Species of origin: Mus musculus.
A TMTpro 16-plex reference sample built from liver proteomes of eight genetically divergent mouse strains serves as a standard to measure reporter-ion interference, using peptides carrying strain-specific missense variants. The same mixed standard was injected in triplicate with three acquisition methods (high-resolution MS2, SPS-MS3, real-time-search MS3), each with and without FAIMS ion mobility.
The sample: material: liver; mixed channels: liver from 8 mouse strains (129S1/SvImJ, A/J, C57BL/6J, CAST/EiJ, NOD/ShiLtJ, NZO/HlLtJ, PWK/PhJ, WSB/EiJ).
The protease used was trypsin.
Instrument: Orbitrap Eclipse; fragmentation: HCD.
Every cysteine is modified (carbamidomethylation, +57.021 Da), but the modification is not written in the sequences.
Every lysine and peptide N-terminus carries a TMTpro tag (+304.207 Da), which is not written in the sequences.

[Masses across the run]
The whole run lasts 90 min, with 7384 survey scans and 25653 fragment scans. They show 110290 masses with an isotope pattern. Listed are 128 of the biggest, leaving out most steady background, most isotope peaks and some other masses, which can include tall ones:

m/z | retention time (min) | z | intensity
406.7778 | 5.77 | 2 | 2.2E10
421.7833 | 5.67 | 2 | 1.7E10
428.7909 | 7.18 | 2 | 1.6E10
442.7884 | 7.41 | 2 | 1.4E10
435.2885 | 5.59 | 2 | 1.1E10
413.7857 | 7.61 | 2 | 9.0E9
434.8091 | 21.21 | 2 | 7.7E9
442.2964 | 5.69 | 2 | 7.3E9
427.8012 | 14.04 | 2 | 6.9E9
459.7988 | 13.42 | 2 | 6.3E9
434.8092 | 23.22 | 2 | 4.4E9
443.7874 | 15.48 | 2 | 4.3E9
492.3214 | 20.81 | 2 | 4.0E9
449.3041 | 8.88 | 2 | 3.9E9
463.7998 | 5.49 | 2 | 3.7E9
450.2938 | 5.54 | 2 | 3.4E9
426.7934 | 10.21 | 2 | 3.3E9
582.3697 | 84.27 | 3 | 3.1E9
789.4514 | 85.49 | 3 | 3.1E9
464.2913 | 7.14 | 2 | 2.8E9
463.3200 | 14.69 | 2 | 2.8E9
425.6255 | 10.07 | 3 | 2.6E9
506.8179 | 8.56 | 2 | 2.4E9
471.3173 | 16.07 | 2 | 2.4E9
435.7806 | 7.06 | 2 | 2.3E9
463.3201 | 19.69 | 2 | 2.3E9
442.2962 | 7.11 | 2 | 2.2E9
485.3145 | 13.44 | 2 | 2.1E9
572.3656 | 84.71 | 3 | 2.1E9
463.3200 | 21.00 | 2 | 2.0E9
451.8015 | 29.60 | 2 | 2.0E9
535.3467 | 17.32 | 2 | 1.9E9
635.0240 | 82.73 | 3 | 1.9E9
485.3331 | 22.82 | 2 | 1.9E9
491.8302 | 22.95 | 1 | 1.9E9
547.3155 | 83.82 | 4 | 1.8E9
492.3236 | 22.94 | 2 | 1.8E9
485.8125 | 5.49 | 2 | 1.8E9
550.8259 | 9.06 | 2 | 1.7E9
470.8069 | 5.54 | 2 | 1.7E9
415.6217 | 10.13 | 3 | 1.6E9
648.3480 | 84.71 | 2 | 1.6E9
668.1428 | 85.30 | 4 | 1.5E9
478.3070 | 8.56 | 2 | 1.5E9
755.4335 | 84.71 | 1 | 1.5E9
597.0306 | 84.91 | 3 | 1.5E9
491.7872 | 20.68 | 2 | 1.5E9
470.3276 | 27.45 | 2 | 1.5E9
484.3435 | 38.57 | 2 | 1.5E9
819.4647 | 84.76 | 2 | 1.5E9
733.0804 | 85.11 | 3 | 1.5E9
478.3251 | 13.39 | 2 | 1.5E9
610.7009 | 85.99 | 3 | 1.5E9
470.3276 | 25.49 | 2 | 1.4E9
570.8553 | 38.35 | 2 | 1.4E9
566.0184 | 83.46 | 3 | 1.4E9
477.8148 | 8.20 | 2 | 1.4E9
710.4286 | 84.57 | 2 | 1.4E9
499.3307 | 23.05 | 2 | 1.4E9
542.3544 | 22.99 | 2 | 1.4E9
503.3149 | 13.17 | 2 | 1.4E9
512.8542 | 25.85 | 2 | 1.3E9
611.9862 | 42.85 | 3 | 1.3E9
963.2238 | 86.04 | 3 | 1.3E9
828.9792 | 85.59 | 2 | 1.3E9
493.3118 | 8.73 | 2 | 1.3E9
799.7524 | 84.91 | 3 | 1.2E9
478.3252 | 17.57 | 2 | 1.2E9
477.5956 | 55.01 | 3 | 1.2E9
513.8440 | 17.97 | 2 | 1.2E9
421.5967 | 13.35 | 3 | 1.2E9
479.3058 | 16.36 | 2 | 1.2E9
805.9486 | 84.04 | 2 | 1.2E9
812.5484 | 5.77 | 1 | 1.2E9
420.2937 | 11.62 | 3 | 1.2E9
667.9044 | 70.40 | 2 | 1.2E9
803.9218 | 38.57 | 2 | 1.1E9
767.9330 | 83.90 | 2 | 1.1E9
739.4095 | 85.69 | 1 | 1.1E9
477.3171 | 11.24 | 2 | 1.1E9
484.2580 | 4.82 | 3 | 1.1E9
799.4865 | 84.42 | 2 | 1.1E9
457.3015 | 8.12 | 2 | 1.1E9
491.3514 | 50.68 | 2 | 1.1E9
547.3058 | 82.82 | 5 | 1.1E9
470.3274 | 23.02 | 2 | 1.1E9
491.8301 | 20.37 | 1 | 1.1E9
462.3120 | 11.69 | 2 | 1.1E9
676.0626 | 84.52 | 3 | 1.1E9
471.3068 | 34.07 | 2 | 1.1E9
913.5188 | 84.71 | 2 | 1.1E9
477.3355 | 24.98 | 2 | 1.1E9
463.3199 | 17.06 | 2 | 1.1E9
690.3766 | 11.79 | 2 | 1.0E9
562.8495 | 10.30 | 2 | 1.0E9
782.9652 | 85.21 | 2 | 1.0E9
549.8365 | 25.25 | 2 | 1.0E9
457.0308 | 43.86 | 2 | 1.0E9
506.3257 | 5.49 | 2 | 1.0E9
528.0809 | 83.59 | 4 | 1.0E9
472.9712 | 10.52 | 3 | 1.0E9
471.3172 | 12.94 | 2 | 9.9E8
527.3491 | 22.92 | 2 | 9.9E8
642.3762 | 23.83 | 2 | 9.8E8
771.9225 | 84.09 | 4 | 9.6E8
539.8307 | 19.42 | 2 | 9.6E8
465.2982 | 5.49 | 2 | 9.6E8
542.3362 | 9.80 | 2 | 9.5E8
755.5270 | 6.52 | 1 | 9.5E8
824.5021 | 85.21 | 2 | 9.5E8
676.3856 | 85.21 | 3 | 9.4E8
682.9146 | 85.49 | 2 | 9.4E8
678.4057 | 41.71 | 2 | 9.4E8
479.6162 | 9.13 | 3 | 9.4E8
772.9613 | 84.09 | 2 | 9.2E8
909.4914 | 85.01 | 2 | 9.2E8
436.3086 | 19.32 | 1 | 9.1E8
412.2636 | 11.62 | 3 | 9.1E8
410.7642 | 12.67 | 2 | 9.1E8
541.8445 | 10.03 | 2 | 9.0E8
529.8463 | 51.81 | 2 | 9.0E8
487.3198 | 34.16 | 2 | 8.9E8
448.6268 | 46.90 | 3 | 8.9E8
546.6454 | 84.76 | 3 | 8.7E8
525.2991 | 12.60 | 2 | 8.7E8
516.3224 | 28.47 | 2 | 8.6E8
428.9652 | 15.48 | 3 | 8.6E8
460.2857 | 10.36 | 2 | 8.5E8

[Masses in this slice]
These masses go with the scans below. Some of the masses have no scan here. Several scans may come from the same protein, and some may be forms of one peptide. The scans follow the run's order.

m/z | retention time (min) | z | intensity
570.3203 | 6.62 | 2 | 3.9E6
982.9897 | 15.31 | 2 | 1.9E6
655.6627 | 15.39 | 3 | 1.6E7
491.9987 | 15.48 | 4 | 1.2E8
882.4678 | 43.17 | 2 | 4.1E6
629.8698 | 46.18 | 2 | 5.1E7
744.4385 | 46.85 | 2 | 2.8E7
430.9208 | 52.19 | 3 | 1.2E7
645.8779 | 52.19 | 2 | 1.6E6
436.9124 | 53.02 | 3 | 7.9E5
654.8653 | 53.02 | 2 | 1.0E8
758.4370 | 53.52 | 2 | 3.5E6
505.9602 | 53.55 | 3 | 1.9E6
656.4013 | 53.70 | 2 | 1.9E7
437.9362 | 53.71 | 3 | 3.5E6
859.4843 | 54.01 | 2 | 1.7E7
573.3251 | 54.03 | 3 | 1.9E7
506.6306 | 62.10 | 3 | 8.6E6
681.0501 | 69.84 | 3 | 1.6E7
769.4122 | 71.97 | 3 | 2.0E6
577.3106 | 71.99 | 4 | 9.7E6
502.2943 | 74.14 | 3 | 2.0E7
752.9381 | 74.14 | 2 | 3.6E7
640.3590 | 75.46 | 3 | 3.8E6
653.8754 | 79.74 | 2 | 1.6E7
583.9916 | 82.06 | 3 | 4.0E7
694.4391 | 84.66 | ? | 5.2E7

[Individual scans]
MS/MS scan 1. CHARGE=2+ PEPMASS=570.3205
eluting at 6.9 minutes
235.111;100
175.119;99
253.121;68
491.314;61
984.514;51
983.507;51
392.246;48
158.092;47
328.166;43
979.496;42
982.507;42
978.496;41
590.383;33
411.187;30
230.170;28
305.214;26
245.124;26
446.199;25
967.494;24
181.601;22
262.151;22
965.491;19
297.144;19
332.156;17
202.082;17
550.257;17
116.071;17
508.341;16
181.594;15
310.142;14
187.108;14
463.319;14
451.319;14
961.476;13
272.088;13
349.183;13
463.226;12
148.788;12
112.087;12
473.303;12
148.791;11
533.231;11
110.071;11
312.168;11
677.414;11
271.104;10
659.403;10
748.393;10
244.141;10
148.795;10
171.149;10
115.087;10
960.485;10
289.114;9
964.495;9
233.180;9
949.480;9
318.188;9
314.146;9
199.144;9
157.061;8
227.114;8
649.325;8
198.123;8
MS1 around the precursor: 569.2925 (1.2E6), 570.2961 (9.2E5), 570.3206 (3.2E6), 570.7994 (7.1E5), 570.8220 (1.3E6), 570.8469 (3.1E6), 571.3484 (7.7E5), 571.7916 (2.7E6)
Call: SVVSNSSR
Probability correct: 99%
Peak identities: 175.119 is y1 +R | 262.151 is y2 +S | 349.183 is y3 +S | 463.226 is y4 +N | 550.257 is y5 +S | 649.325 is y6 +V | 748.393 is y7 +V | 392.246 is b1 +S | 491.314 is b2 +V | 590.383 is b3 +V | 677.414 is b4 +S | 158.092 is y1-NH3 | 244.141 is y2-H2O | 245.124 is y2-NH3 | 332.156 is y3-NH3 | 446.199 is y4-NH3 | 533.231 is y5-NH3 | 473.303 is b2-H2O | 659.403 is b4-H2O | 463.319 is a2 | 271.104 is int SNS-H2O | 289.114 is int SNS | 112.087 is R-NH3 immonium | 305.214 is intact tag

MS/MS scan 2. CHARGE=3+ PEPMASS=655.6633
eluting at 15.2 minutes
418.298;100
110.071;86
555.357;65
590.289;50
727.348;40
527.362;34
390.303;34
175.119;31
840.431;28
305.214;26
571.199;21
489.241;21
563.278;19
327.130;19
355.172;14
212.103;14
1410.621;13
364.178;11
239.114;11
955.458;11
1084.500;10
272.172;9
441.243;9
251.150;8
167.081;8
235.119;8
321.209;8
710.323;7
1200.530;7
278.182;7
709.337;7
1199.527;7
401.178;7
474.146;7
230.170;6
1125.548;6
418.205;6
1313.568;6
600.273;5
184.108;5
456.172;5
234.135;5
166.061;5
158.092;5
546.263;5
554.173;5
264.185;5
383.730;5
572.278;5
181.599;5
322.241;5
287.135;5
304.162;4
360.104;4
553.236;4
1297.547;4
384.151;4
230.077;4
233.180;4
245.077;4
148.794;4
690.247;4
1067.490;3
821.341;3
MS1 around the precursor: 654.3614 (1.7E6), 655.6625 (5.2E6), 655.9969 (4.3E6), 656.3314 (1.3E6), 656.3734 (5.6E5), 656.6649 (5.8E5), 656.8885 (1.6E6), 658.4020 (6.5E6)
Call: LHPNDEDIHTANER
Probability correct: 99%
Peak identities: 175.119 is y1 +R | 304.162 is y2 +E | 418.205 is y3 +N | 489.241 is y4 +A | 590.289 is y5 +T | 727.348 is y6 +H | 364.178 is y6 2+ | 840.431 is y7 +I | 955.458 is y8 +D | 1084.500 is y9 +E | 1199.527 is y10 +D | 600.273 is y10 2+ | 1313.568 is y11 +N | 1410.621 is y12 +P | 418.298 is b1 +L | 555.357 is b2 +H | 278.182 is b2 2+ | 383.730 is b4 2+ +PN | 441.243 is b5 2+ +D | 1125.548 is b7 +ED | 563.278 is b7 2+ | 158.092 is y1-NH3 | 287.135 is y2-NH3 | 401.178 is y3-NH3 | 572.278 is y5-H2O | 709.337 is y6-H2O | 710.323 is y6-NH3 | 355.172 is y6-H2O 2+ | 390.303 is a1 | 527.362 is a2 | 184.108 is int PN-CO | 212.103 is int PN | 230.077 is int ND | 235.119 is int HP | 239.114 is int HT | 245.077 is int DE | 251.150 is int IH | 327.130 is int PND | 360.104 is int DED | 456.172 is int PNDE | 474.146 is int NDED | 571.199 is int PNDED | 110.071 is H immonium | 305.214 is intact tag | 1200.530 is y10 isotope

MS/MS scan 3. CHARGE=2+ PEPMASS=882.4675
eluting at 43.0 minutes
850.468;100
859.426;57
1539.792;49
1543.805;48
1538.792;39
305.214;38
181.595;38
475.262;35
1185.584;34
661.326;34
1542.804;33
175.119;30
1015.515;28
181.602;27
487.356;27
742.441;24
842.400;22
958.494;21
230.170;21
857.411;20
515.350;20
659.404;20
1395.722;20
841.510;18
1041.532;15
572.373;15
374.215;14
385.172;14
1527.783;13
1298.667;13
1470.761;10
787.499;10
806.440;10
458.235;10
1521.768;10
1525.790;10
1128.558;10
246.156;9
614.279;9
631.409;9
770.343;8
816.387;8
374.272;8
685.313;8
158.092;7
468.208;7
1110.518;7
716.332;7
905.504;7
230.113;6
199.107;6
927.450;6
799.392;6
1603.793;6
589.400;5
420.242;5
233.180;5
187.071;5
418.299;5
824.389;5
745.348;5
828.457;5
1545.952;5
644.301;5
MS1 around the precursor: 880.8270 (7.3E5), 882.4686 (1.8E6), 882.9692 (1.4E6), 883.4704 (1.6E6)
Call: PLGSM(+15.99)VPTGETQAR
Probability correct: 99%
Peak identities: 175.119 is y1 +R | 246.156 is y2 +A | 374.215 is y3 +Q | 475.262 is y4 +T | 661.326 is y6 +GE | 859.426 is y8 +PT | 958.494 is y9 +V | 515.350 is b2 +PL | 572.373 is b3 +G | 659.404 is b4 +S | 806.440 is b5 +M(+15.99) | 905.504 is b6 +V | 158.092 is y1-NH3 | 458.235 is y4-NH3 | 644.301 is y6-NH3 | 745.348 is y7-NH3 | 842.400 is y8-NH3 | 1041.532 is y10-CH4SO | 1128.558 is y11-CH4SO | 1185.584 is y12-CH4SO | 1298.667 is y13-CH4SO | 742.441 is b5-CH4SO | 841.510 is b6-CH4SO | 374.272 is a1 | 487.356 is a2 | 631.409 is a4 | 850.468 is precursor-CH4SO 2+ | 385.172 is int PTGE | 614.279 is int PTGETQ | 305.214 is intact tag

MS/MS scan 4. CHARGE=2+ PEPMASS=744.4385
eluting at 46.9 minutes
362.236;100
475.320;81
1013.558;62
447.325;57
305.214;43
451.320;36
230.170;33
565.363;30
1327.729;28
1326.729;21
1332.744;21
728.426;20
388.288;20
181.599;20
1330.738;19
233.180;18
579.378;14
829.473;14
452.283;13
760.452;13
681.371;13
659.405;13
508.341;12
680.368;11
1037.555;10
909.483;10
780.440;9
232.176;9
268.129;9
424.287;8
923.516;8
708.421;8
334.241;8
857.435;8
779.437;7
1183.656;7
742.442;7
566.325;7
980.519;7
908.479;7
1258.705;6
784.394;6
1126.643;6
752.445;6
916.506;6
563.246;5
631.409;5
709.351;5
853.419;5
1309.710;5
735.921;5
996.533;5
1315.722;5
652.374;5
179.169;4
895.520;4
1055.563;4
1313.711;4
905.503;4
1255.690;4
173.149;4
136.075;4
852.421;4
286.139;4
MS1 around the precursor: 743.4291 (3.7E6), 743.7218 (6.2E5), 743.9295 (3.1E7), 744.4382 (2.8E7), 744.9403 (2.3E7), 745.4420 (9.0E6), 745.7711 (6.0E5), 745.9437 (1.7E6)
Call: GLPSTYNK
Probability correct: 99%
Peak identities: 451.320 is y1 +K | 565.363 is y2 +N | 728.426 is y3 +Y | 829.473 is y4 +T | 916.506 is y5 +S | 1013.558 is y6 +P | 1126.643 is y7 +L | 362.236 is b1 +G | 475.320 is b2 +L | 659.405 is b4 +PS | 760.452 is b5 +T | 923.516 is b6 +Y | 1037.555 is b7 +N | 996.533 is y6-NH3 | 742.442 is b5-H2O | 905.503 is b6-H2O | 334.241 is a1 | 447.325 is a2 | 631.409 is a4 | 895.520 is a6 | 735.921 is precursor-NH3 2+ | 268.129 is int PST-H2O | 286.139 is int PST | 563.246 is int PSTYN | 136.075 is Y immonium | 305.214 is intact tag

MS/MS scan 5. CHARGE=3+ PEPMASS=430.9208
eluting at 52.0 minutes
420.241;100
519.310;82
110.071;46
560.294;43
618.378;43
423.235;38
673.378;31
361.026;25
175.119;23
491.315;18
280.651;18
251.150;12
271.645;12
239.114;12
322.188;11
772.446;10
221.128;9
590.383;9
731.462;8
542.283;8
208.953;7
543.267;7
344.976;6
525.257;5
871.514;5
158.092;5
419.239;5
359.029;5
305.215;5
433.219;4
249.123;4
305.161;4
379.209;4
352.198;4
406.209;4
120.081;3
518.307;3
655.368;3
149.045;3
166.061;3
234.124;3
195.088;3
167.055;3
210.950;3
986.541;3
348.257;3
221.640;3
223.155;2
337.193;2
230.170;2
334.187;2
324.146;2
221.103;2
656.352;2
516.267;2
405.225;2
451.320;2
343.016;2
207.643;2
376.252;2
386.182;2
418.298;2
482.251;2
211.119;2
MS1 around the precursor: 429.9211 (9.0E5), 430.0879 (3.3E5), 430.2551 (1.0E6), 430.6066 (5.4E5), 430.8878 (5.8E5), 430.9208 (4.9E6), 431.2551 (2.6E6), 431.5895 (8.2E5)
Call: DVVLHTFR
Probability correct: 99%
Peak identities: 175.119 is y1 +R | 322.188 is y2 +F | 423.235 is y3 +T | 560.294 is y4 +H | 280.651 is y4 2+ | 673.378 is y5 +L | 337.193 is y5 2+ | 772.446 is y6 +V | 871.514 is y7 +V | 420.241 is b1 +D | 519.310 is b2 +V | 618.378 is b3 +V | 731.462 is b4 +L | 158.092 is y1-NH3 | 305.161 is y2-NH3 | 405.225 is y3-H2O | 406.209 is y3-NH3 | 542.283 is y4-H2O | 543.267 is y4-NH3 | 271.645 is y4-H2O 2+ | 655.368 is y5-H2O | 656.352 is y5-NH3 | 491.315 is a2 | 590.383 is a3 | 211.119 is int HT-CO | 221.103 is int HT-H2O | 221.128 is int TF-CO | 223.155 is int LH-CO | 239.114 is int HT | 249.123 is int TF | 251.150 is int LH | 334.187 is int LHT-H2O | 352.198 is int LHT | 386.182 is int HTF | 110.071 is H immonium | 120.081 is F immonium | 305.215 is intact tag

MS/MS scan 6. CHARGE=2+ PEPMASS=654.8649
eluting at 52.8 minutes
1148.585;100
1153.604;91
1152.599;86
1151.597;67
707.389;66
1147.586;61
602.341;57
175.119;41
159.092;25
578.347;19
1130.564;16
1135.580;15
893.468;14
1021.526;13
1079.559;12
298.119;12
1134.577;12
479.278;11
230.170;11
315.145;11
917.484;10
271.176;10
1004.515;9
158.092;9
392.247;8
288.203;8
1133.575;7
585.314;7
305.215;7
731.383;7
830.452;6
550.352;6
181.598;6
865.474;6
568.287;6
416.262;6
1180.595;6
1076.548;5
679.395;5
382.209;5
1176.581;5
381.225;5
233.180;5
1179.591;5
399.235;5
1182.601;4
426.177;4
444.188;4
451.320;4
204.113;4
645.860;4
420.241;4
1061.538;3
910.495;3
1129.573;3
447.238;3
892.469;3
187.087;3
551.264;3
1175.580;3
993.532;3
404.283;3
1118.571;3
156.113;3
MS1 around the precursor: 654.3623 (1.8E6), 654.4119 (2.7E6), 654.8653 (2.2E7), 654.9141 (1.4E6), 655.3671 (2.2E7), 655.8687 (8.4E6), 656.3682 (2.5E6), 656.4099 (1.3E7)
Call: SSVEWQIR
Probability correct: 99%
Peak identities: 175.119 is y1 +R | 288.203 is y2 +I | 416.262 is y3 +Q | 602.341 is y4 +W | 731.383 is y5 +E | 830.452 is y6 +V | 917.484 is y7 +S | 392.247 is b1 +S | 479.278 is b2 +S | 578.347 is b3 +V | 707.389 is b4 +E | 893.468 is b5 +W | 1021.526 is b6 +Q | 158.092 is y1-NH3 | 271.176 is y2-NH3 | 399.235 is y3-NH3 | 585.314 is y4-NH3 | 550.352 is a3 | 679.395 is a4 | 865.474 is a5 | 993.532 is a6 | 645.860 is precursor-H2O 2+ | 426.177 is int EWQ-H2O | 444.188 is int EWQ | 159.092 is W immonium | 305.215 is intact tag

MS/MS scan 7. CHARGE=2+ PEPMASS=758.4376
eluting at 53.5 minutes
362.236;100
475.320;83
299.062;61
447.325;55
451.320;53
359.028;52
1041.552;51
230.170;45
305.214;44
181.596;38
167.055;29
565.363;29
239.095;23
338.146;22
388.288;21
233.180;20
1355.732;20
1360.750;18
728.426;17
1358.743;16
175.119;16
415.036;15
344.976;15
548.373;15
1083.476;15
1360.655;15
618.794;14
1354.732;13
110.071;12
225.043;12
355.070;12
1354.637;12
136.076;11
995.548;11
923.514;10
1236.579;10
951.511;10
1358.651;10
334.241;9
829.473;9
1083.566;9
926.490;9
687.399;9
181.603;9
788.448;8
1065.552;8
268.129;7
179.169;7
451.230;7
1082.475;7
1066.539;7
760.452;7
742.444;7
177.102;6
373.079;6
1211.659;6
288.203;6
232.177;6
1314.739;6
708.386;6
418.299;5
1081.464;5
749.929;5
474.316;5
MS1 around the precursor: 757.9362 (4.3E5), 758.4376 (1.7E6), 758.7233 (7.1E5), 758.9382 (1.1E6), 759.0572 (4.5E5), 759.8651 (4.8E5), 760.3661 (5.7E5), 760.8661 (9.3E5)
Against scan 4, this peptide measures about 28.00 Da heavier. Shared peaks include that scan's b1, b2, y1, y2, y3 and y4. Moved by the same mass: scan 4's b4 to 687.399, b5 to 788.448, b6 to 951.511, b7 to 1065.552, y6 to 1041.552.
Call: GLPS(+27.99)TYNK
Probability correct: 90%
Peak identities: 451.320 is y1 +K | 565.363 is y2 +N | 728.426 is y3 +Y | 829.473 is y4 +T | 1041.552 is y6 +PS(+27.99) | 362.236 is b1 +G | 475.320 is b2 +L | 687.399 is b4 +PS(+27.99) | 788.448 is b5 +T | 951.511 is b6 +Y | 1065.552 is b7 +N | 926.490 is y5-H2O | 334.241 is a1 | 447.325 is a2 | 760.452 is a5 | 923.514 is a6 | 749.929 is precursor-NH3 2+ | 136.076 is Y immonium | 305.214 is intact tag

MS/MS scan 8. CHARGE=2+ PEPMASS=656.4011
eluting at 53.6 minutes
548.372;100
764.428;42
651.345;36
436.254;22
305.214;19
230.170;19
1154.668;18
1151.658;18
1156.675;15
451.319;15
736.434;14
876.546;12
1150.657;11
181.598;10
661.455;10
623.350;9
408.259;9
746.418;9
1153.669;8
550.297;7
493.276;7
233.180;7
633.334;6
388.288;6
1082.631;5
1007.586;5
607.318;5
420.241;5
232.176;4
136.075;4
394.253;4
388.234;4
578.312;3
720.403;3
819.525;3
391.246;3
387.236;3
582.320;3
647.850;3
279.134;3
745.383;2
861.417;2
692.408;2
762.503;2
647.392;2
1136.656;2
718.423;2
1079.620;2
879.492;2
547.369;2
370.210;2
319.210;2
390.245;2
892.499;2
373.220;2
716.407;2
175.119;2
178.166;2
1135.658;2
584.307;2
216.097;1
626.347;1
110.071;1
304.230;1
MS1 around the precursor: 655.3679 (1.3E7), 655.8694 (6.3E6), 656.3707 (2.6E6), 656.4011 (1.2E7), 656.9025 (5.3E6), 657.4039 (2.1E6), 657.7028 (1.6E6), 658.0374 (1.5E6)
Call: MGGTLPK
Probability correct: 99%
Peak identities: 451.319 is y1 +K | 548.372 is y2 +P | 661.455 is y3 +L | 762.503 is y4 +T | 819.525 is y5 +G | 876.546 is y6 +G | 436.254 is b1 +M | 493.276 is b2 +G | 550.297 is b3 +G | 651.345 is b4 +T | 764.428 is b5 +L | 633.334 is b4-H2O | 746.418 is b5-H2O | 408.259 is a1 | 623.350 is a4 | 736.434 is a5 | 647.392 is precursor-H2O 2+ | 216.097 is int GGT | 305.214 is intact tag

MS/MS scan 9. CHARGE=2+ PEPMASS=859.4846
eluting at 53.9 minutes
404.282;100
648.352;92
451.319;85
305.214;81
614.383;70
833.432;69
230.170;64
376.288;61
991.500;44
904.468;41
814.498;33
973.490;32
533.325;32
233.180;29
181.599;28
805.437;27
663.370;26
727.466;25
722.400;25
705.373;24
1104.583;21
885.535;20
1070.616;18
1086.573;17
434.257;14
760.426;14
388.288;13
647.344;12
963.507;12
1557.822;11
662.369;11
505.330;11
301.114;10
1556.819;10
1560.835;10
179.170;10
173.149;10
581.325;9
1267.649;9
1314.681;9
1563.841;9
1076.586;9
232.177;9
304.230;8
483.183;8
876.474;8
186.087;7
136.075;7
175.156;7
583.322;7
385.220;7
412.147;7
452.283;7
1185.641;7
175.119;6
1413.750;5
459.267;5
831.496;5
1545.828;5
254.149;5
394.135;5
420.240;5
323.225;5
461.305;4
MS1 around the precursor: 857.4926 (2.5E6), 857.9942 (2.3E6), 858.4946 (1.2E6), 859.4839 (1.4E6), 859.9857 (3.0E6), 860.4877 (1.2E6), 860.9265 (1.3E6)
Call: VEDGQASLYK
Probability correct: 99%
Peak identities: 451.319 is y1 +K | 614.383 is y2 +Y | 727.466 is y3 +L | 814.498 is y4 +S | 885.535 is y5 +A | 1070.616 is y7 +GQ | 1185.641 is y8 +D | 1314.681 is y9 +E | 404.282 is b1 +V | 533.325 is b2 +E | 648.352 is b3 +D | 705.373 is b4 +G | 833.432 is b5 +Q | 904.468 is b6 +A | 991.500 is b7 +S | 1104.583 is b8 +L | 1267.649 is b9 +Y | 973.490 is b7-H2O | 1086.573 is b8-H2O | 376.288 is a1 | 505.330 is a2 | 805.437 is a5 | 876.474 is a6 | 963.507 is a7 | 1076.586 is a8 | 186.087 is int GQ | 301.114 is int DGQ | 136.075 is Y immonium | 305.214 is intact tag

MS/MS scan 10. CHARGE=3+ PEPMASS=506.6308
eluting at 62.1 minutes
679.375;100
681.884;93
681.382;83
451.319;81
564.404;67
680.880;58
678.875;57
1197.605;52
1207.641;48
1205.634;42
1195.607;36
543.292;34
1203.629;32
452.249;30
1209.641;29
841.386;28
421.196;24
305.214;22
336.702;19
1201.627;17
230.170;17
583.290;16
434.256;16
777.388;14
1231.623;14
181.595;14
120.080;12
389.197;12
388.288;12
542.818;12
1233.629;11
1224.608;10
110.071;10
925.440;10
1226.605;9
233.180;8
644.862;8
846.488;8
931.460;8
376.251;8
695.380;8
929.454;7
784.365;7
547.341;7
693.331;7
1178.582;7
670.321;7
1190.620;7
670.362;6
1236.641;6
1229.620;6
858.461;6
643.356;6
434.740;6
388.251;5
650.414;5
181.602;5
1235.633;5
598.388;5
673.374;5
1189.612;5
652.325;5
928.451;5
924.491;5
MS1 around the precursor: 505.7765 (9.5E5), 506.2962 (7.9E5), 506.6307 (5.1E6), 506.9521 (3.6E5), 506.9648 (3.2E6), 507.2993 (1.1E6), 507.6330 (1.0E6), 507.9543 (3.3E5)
Call: M(+15.99)MSNGILK
Probability correct: 85%
Next best: something unlisted (15%)
Peak identities: 451.319 is y1 +K | 564.404 is y2 +L | 452.249 is b1 +M(+15.99) | 583.290 is b2 +M | 670.321 is b3 +S | 784.365 is b4 +N | 841.386 is b5 +G | 777.388 is b5-CH4SO | 305.214 is intact tag

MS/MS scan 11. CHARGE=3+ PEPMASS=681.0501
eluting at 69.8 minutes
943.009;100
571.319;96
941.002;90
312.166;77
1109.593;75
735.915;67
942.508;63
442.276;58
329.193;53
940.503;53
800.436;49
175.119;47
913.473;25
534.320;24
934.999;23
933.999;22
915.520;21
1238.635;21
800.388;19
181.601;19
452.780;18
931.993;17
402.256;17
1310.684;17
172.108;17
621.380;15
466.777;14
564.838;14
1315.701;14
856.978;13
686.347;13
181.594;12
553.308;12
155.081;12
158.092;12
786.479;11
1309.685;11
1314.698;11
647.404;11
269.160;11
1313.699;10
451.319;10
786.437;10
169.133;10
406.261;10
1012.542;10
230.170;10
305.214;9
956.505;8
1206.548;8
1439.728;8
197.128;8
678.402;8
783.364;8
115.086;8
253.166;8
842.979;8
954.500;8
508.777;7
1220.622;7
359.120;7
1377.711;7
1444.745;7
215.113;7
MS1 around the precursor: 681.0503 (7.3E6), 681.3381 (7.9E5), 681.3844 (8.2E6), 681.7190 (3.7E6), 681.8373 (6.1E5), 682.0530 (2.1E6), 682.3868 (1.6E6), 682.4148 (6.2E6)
Call: TQLREPVLNDELPGR
Probability correct: 99%
Peak identities: 175.119 is y1 +R | 329.193 is y3 +PG | 442.276 is y4 +L | 571.319 is y5 +E | 686.347 is y6 +D | 800.388 is y7 +N | 913.473 is y8 +L | 1012.542 is y9 +V | 1109.593 is y10 +P | 1238.635 is y11 +E | 406.261 is b1 +T | 534.320 is b2 +Q | 647.404 is b3 +L | 402.256 is b4 2+ +R | 466.777 is b5 2+ +E | 564.838 is b7 2+ +PV | 621.380 is b8 2+ +L | 678.402 is b9 2+ +N | 735.915 is b10 2+ +D | 800.436 is b11 2+ +E | 856.978 is b12 2+ +L | 158.092 is y1-NH3 | 215.113 is y2-NH3 | 312.166 is y3-NH3 | 553.308 is y5-H2O | 783.364 is y7-NH3 | 1220.622 is y11-H2O | 1377.711 is y12-NH3 | 786.479 is b4-NH3 | 915.520 is b5-NH3 | 155.081 is int PG | 169.133 is int PV-CO | 197.128 is int PV | 359.120 is int NDE | 305.214 is intact tag

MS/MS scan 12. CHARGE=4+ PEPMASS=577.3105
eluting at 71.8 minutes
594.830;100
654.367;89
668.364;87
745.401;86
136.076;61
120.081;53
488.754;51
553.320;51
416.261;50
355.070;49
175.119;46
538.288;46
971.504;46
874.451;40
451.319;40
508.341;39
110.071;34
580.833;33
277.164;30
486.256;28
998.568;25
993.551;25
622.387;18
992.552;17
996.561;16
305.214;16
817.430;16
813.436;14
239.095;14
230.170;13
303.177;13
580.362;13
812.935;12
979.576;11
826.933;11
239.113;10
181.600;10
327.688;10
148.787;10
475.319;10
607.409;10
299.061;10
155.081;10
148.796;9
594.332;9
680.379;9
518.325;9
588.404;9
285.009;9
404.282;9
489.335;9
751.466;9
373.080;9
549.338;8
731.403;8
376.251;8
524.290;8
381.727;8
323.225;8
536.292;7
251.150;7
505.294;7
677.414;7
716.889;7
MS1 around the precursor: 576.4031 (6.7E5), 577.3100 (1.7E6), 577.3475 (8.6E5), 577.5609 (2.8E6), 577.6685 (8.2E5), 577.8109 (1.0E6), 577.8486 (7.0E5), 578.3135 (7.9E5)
Call: AEAERDVLFPGYTHLQR
Probability correct: 99%
Peak identities: 175.119 is y1 +R | 303.177 is y2 +Q | 416.261 is y3 +L | 553.320 is y4 +H | 277.164 is y4 2+ | 654.367 is y5 +T | 327.688 is y5 2+ | 817.430 is y6 +Y | 874.451 is y7 +G | 971.504 is y8 +P | 486.256 is y8 2+ | 376.251 is b1 +A | 505.294 is b2 +E | 488.754 is b6 2+ | 538.288 is b7 2+ +V | 594.830 is b8 2+ +L | 668.364 is b9 2+ +F | 716.889 is b10 2+ +P | 745.401 is b11 2+ +G | 826.933 is b12 2+ +Y | 536.292 is y4-NH3 | 155.081 is int PG | 239.113 is int TH | 251.150 is int HL | 110.071 is H immonium | 120.081 is F immonium | 136.076 is Y immonium | 305.214 is intact tag

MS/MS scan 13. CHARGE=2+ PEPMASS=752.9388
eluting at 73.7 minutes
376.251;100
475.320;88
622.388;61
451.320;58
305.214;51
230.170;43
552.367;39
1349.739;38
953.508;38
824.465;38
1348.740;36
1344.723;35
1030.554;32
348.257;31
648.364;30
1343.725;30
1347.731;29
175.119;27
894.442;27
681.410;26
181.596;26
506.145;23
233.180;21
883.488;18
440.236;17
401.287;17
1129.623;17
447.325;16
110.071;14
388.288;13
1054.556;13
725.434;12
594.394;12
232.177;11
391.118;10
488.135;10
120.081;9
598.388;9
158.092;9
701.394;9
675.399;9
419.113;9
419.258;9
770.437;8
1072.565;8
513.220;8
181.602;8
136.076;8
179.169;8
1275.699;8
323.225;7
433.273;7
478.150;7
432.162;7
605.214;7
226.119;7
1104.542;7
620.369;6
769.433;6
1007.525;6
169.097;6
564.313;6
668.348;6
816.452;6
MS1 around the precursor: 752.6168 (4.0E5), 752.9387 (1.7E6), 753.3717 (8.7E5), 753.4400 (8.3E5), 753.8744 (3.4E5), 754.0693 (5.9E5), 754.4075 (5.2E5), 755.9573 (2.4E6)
Call: AVFMAETK
Probability correct: 99%
Peak identities: 451.320 is y1 +K | 552.367 is y2 +T | 681.410 is y3 +E | 883.488 is y5 +MA | 1030.554 is y6 +F | 1129.623 is y7 +V | 376.251 is b1 +A | 475.320 is b2 +V | 622.388 is b3 +F | 824.465 is b5 +MA | 953.508 is b6 +E | 1054.556 is b7 +T | 348.257 is a1 | 447.325 is a2 | 594.394 is a3 | 120.081 is F immonium | 305.214 is intact tag

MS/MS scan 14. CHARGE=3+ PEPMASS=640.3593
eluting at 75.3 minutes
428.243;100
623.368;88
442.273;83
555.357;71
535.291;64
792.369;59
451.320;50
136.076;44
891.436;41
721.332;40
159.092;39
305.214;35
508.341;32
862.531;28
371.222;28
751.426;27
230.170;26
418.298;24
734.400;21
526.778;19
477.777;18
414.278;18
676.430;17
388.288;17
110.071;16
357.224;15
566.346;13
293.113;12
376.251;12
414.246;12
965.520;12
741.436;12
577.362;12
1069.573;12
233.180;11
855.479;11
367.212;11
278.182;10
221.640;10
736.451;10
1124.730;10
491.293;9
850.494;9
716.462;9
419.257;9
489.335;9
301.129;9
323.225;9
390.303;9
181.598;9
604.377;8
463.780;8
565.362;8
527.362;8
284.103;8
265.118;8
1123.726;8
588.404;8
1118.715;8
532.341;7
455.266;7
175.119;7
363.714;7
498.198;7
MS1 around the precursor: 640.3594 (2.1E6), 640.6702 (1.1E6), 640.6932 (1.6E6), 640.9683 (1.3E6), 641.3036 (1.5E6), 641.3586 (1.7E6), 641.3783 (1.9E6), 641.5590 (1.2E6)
Call: HLWNVDVQGS(+27.99)K
Probability correct: 90%
Peak identities: 451.320 is y1 +K | 566.346 is y2 +S(+27.99) | 623.368 is y3 +G | 751.426 is y4 +Q | 850.494 is y5 +V | 965.520 is y6 +D | 442.273 is b1 +H | 221.640 is b1 2+ | 555.357 is b2 +L | 278.182 is b2 2+ | 741.436 is b3 +W | 371.222 is b3 2+ | 855.479 is b4 +N | 428.243 is b4 2+ | 477.777 is b5 2+ +V | 1069.573 is b6 +D | 535.291 is b6 2+ | 734.400 is y4-NH3 | 367.212 is y4-H2O 2+ | 526.778 is b6-NH3 2+ | 414.278 is a1 | 527.362 is a2 | 301.129 is int WN | 110.071 is H immonium | 159.092 is W immonium | 305.214 is intact tag

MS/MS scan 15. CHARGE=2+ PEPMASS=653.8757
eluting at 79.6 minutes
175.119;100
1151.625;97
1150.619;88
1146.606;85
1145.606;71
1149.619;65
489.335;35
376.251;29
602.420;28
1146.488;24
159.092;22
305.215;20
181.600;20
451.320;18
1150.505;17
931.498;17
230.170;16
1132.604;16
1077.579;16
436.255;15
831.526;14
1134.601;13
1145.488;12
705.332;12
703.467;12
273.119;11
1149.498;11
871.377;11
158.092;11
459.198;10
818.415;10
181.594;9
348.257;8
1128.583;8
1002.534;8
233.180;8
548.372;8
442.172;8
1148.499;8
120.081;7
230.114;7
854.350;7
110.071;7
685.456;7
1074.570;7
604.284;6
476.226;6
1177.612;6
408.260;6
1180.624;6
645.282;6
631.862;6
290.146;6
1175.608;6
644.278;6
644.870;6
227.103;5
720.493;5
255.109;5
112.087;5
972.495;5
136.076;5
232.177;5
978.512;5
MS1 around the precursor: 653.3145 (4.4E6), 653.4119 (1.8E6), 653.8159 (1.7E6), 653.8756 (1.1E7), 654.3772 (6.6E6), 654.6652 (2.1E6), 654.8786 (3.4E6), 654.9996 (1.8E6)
Call: AILTQWDR
Probability correct: 99%
Peak identities: 175.119 is y1 +R | 290.146 is y2 +D | 476.226 is y3 +W | 604.284 is y4 +Q | 705.332 is y5 +T | 818.415 is y6 +L | 931.498 is y7 +I | 376.251 is b1 +A | 489.335 is b2 +I | 602.420 is b3 +L | 703.467 is b4 +T | 831.526 is b5 +Q | 158.092 is y1-NH3 | 273.119 is y2-NH3 | 459.198 is y3-NH3 | 685.456 is b4-H2O | 348.257 is a1 | 644.870 is precursor-H2O 2+ | 112.087 is R-NH3 immonium | 159.092 is W immonium | 305.215 is intact tag

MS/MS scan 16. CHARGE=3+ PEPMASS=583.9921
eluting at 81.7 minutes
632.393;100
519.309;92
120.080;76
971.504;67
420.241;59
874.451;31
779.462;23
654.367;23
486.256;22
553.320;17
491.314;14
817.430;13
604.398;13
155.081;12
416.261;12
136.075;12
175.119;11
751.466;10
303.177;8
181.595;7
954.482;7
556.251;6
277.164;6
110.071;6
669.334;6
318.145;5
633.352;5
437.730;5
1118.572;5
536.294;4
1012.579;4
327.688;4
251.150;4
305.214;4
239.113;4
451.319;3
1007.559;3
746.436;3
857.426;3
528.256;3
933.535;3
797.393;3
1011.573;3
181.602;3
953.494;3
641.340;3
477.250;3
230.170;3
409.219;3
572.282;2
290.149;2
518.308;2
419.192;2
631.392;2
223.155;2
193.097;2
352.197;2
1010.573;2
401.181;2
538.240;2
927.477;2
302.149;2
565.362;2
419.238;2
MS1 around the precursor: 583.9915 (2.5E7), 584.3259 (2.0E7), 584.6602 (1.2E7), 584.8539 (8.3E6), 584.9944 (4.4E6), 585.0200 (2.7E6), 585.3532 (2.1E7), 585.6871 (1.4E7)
Against scan 12, the neutral mass is about 556.26 Da lighter. Shared peaks include scan 12's y4, y4 2+, y5, y5 2+, y6, y7, y8 and y8 2+.
Call: DVLFPGYTHLQR
Probability correct: 99%
Peak identities: 175.119 is y1 +R | 303.177 is y2 +Q | 416.261 is y3 +L | 553.320 is y4 +H | 277.164 is y4 2+ | 654.367 is y5 +T | 327.688 is y5 2+ | 817.430 is y6 +Y | 409.219 is y6 2+ | 874.451 is y7 +G | 437.730 is y7 2+ | 971.504 is y8 +P | 486.256 is y8 2+ | 1118.572 is y9 +F | 420.241 is b1 +D | 519.309 is b2 +V | 632.393 is b3 +L | 779.462 is b4 +F | 933.535 is b6 +PG | 536.294 is y4-NH3 | 857.426 is y7-NH3 | 953.494 is y8-H2O | 954.482 is y8-NH3 | 477.250 is y8-H2O 2+ | 491.314 is a2 | 604.398 is a3 | 751.466 is a4 | 155.081 is int PG | 223.155 is int HL-CO | 239.113 is int TH | 251.150 is int HL | 302.149 is int FPG | 318.145 is int PGY | 352.197 is int THL | 419.192 is int PGYT | 556.251 is int PGYTH | 669.334 is int PGYTHL | 110.071 is H immonium | 120.080 is F immonium | 136.075 is Y immonium | 305.214 is intact tag

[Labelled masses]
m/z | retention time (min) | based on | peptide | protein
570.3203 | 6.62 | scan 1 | SVVSNSSR | Fmo1
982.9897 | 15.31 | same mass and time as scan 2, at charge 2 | LHPNDEDIHTANER | Asl
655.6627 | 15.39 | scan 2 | LHPNDEDIHTANER | Asl
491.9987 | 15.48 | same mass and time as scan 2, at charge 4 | LHPNDEDIHTANER | Asl
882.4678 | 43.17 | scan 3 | PLGSM(+15.99)VPTGETQAR | Fmo1
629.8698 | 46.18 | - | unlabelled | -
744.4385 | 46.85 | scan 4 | GLPSTYNK | Asl
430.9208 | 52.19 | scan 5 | DVVLHTFR | Hdhd3
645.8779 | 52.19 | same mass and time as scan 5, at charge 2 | DVVLHTFR | Hdhd3
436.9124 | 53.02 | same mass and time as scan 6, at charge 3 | SSVEWQIR | Asl
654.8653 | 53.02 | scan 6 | SSVEWQIR | Asl
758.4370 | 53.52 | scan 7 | GLPS(+27.99)TYNK | Asl
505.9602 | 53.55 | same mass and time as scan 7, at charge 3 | GLPS(+27.99)TYNK | Asl
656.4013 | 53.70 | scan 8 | MGGTLPK | Keg1
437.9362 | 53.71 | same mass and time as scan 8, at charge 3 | MGGTLPK | Keg1
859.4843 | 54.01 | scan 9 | VEDGQASLYK | Fmo1
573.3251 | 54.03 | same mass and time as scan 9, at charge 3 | VEDGQASLYK | Fmo1
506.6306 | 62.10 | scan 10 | M(+15.99)MSNGILK | Ahcy
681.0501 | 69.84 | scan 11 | TQLREPVLNDELPGR | Fmo1
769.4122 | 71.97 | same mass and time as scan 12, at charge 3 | AEAERDVLFPGYTHLQR | Asl
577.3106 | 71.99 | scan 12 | AEAERDVLFPGYTHLQR | Asl
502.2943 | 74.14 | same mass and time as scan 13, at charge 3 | AVFMAETK | Asl
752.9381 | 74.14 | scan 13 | AVFMAETK | Asl
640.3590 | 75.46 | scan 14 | HLWNVDVQGS(+27.99)K | Asl
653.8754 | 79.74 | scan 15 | AILTQWDR | Fmo1 (or a close relative)
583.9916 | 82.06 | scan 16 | DVLFPGYTHLQR | Asl
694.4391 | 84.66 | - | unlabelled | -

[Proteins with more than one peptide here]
- Scans 1, 3, 9, 11 and 15: 5 peptides of Flavin-containing monooxygenase 1 (Fmo1, P50285). These scans cover residues 57-64, 277-291, 345-354, 374-387 and 487-494 of its 532 residues. 1 of the peptides could also come from a close relative.
- Scans 2, 4, 6, 7, 12, 13, 14 and 16: 7 peptides of Argininosuccinate lyase (Asl, Q91YI0). These scans cover residues 33-43, 81-94, 147-163, 316-323, 394-401 and 446-453 of its 464 residues.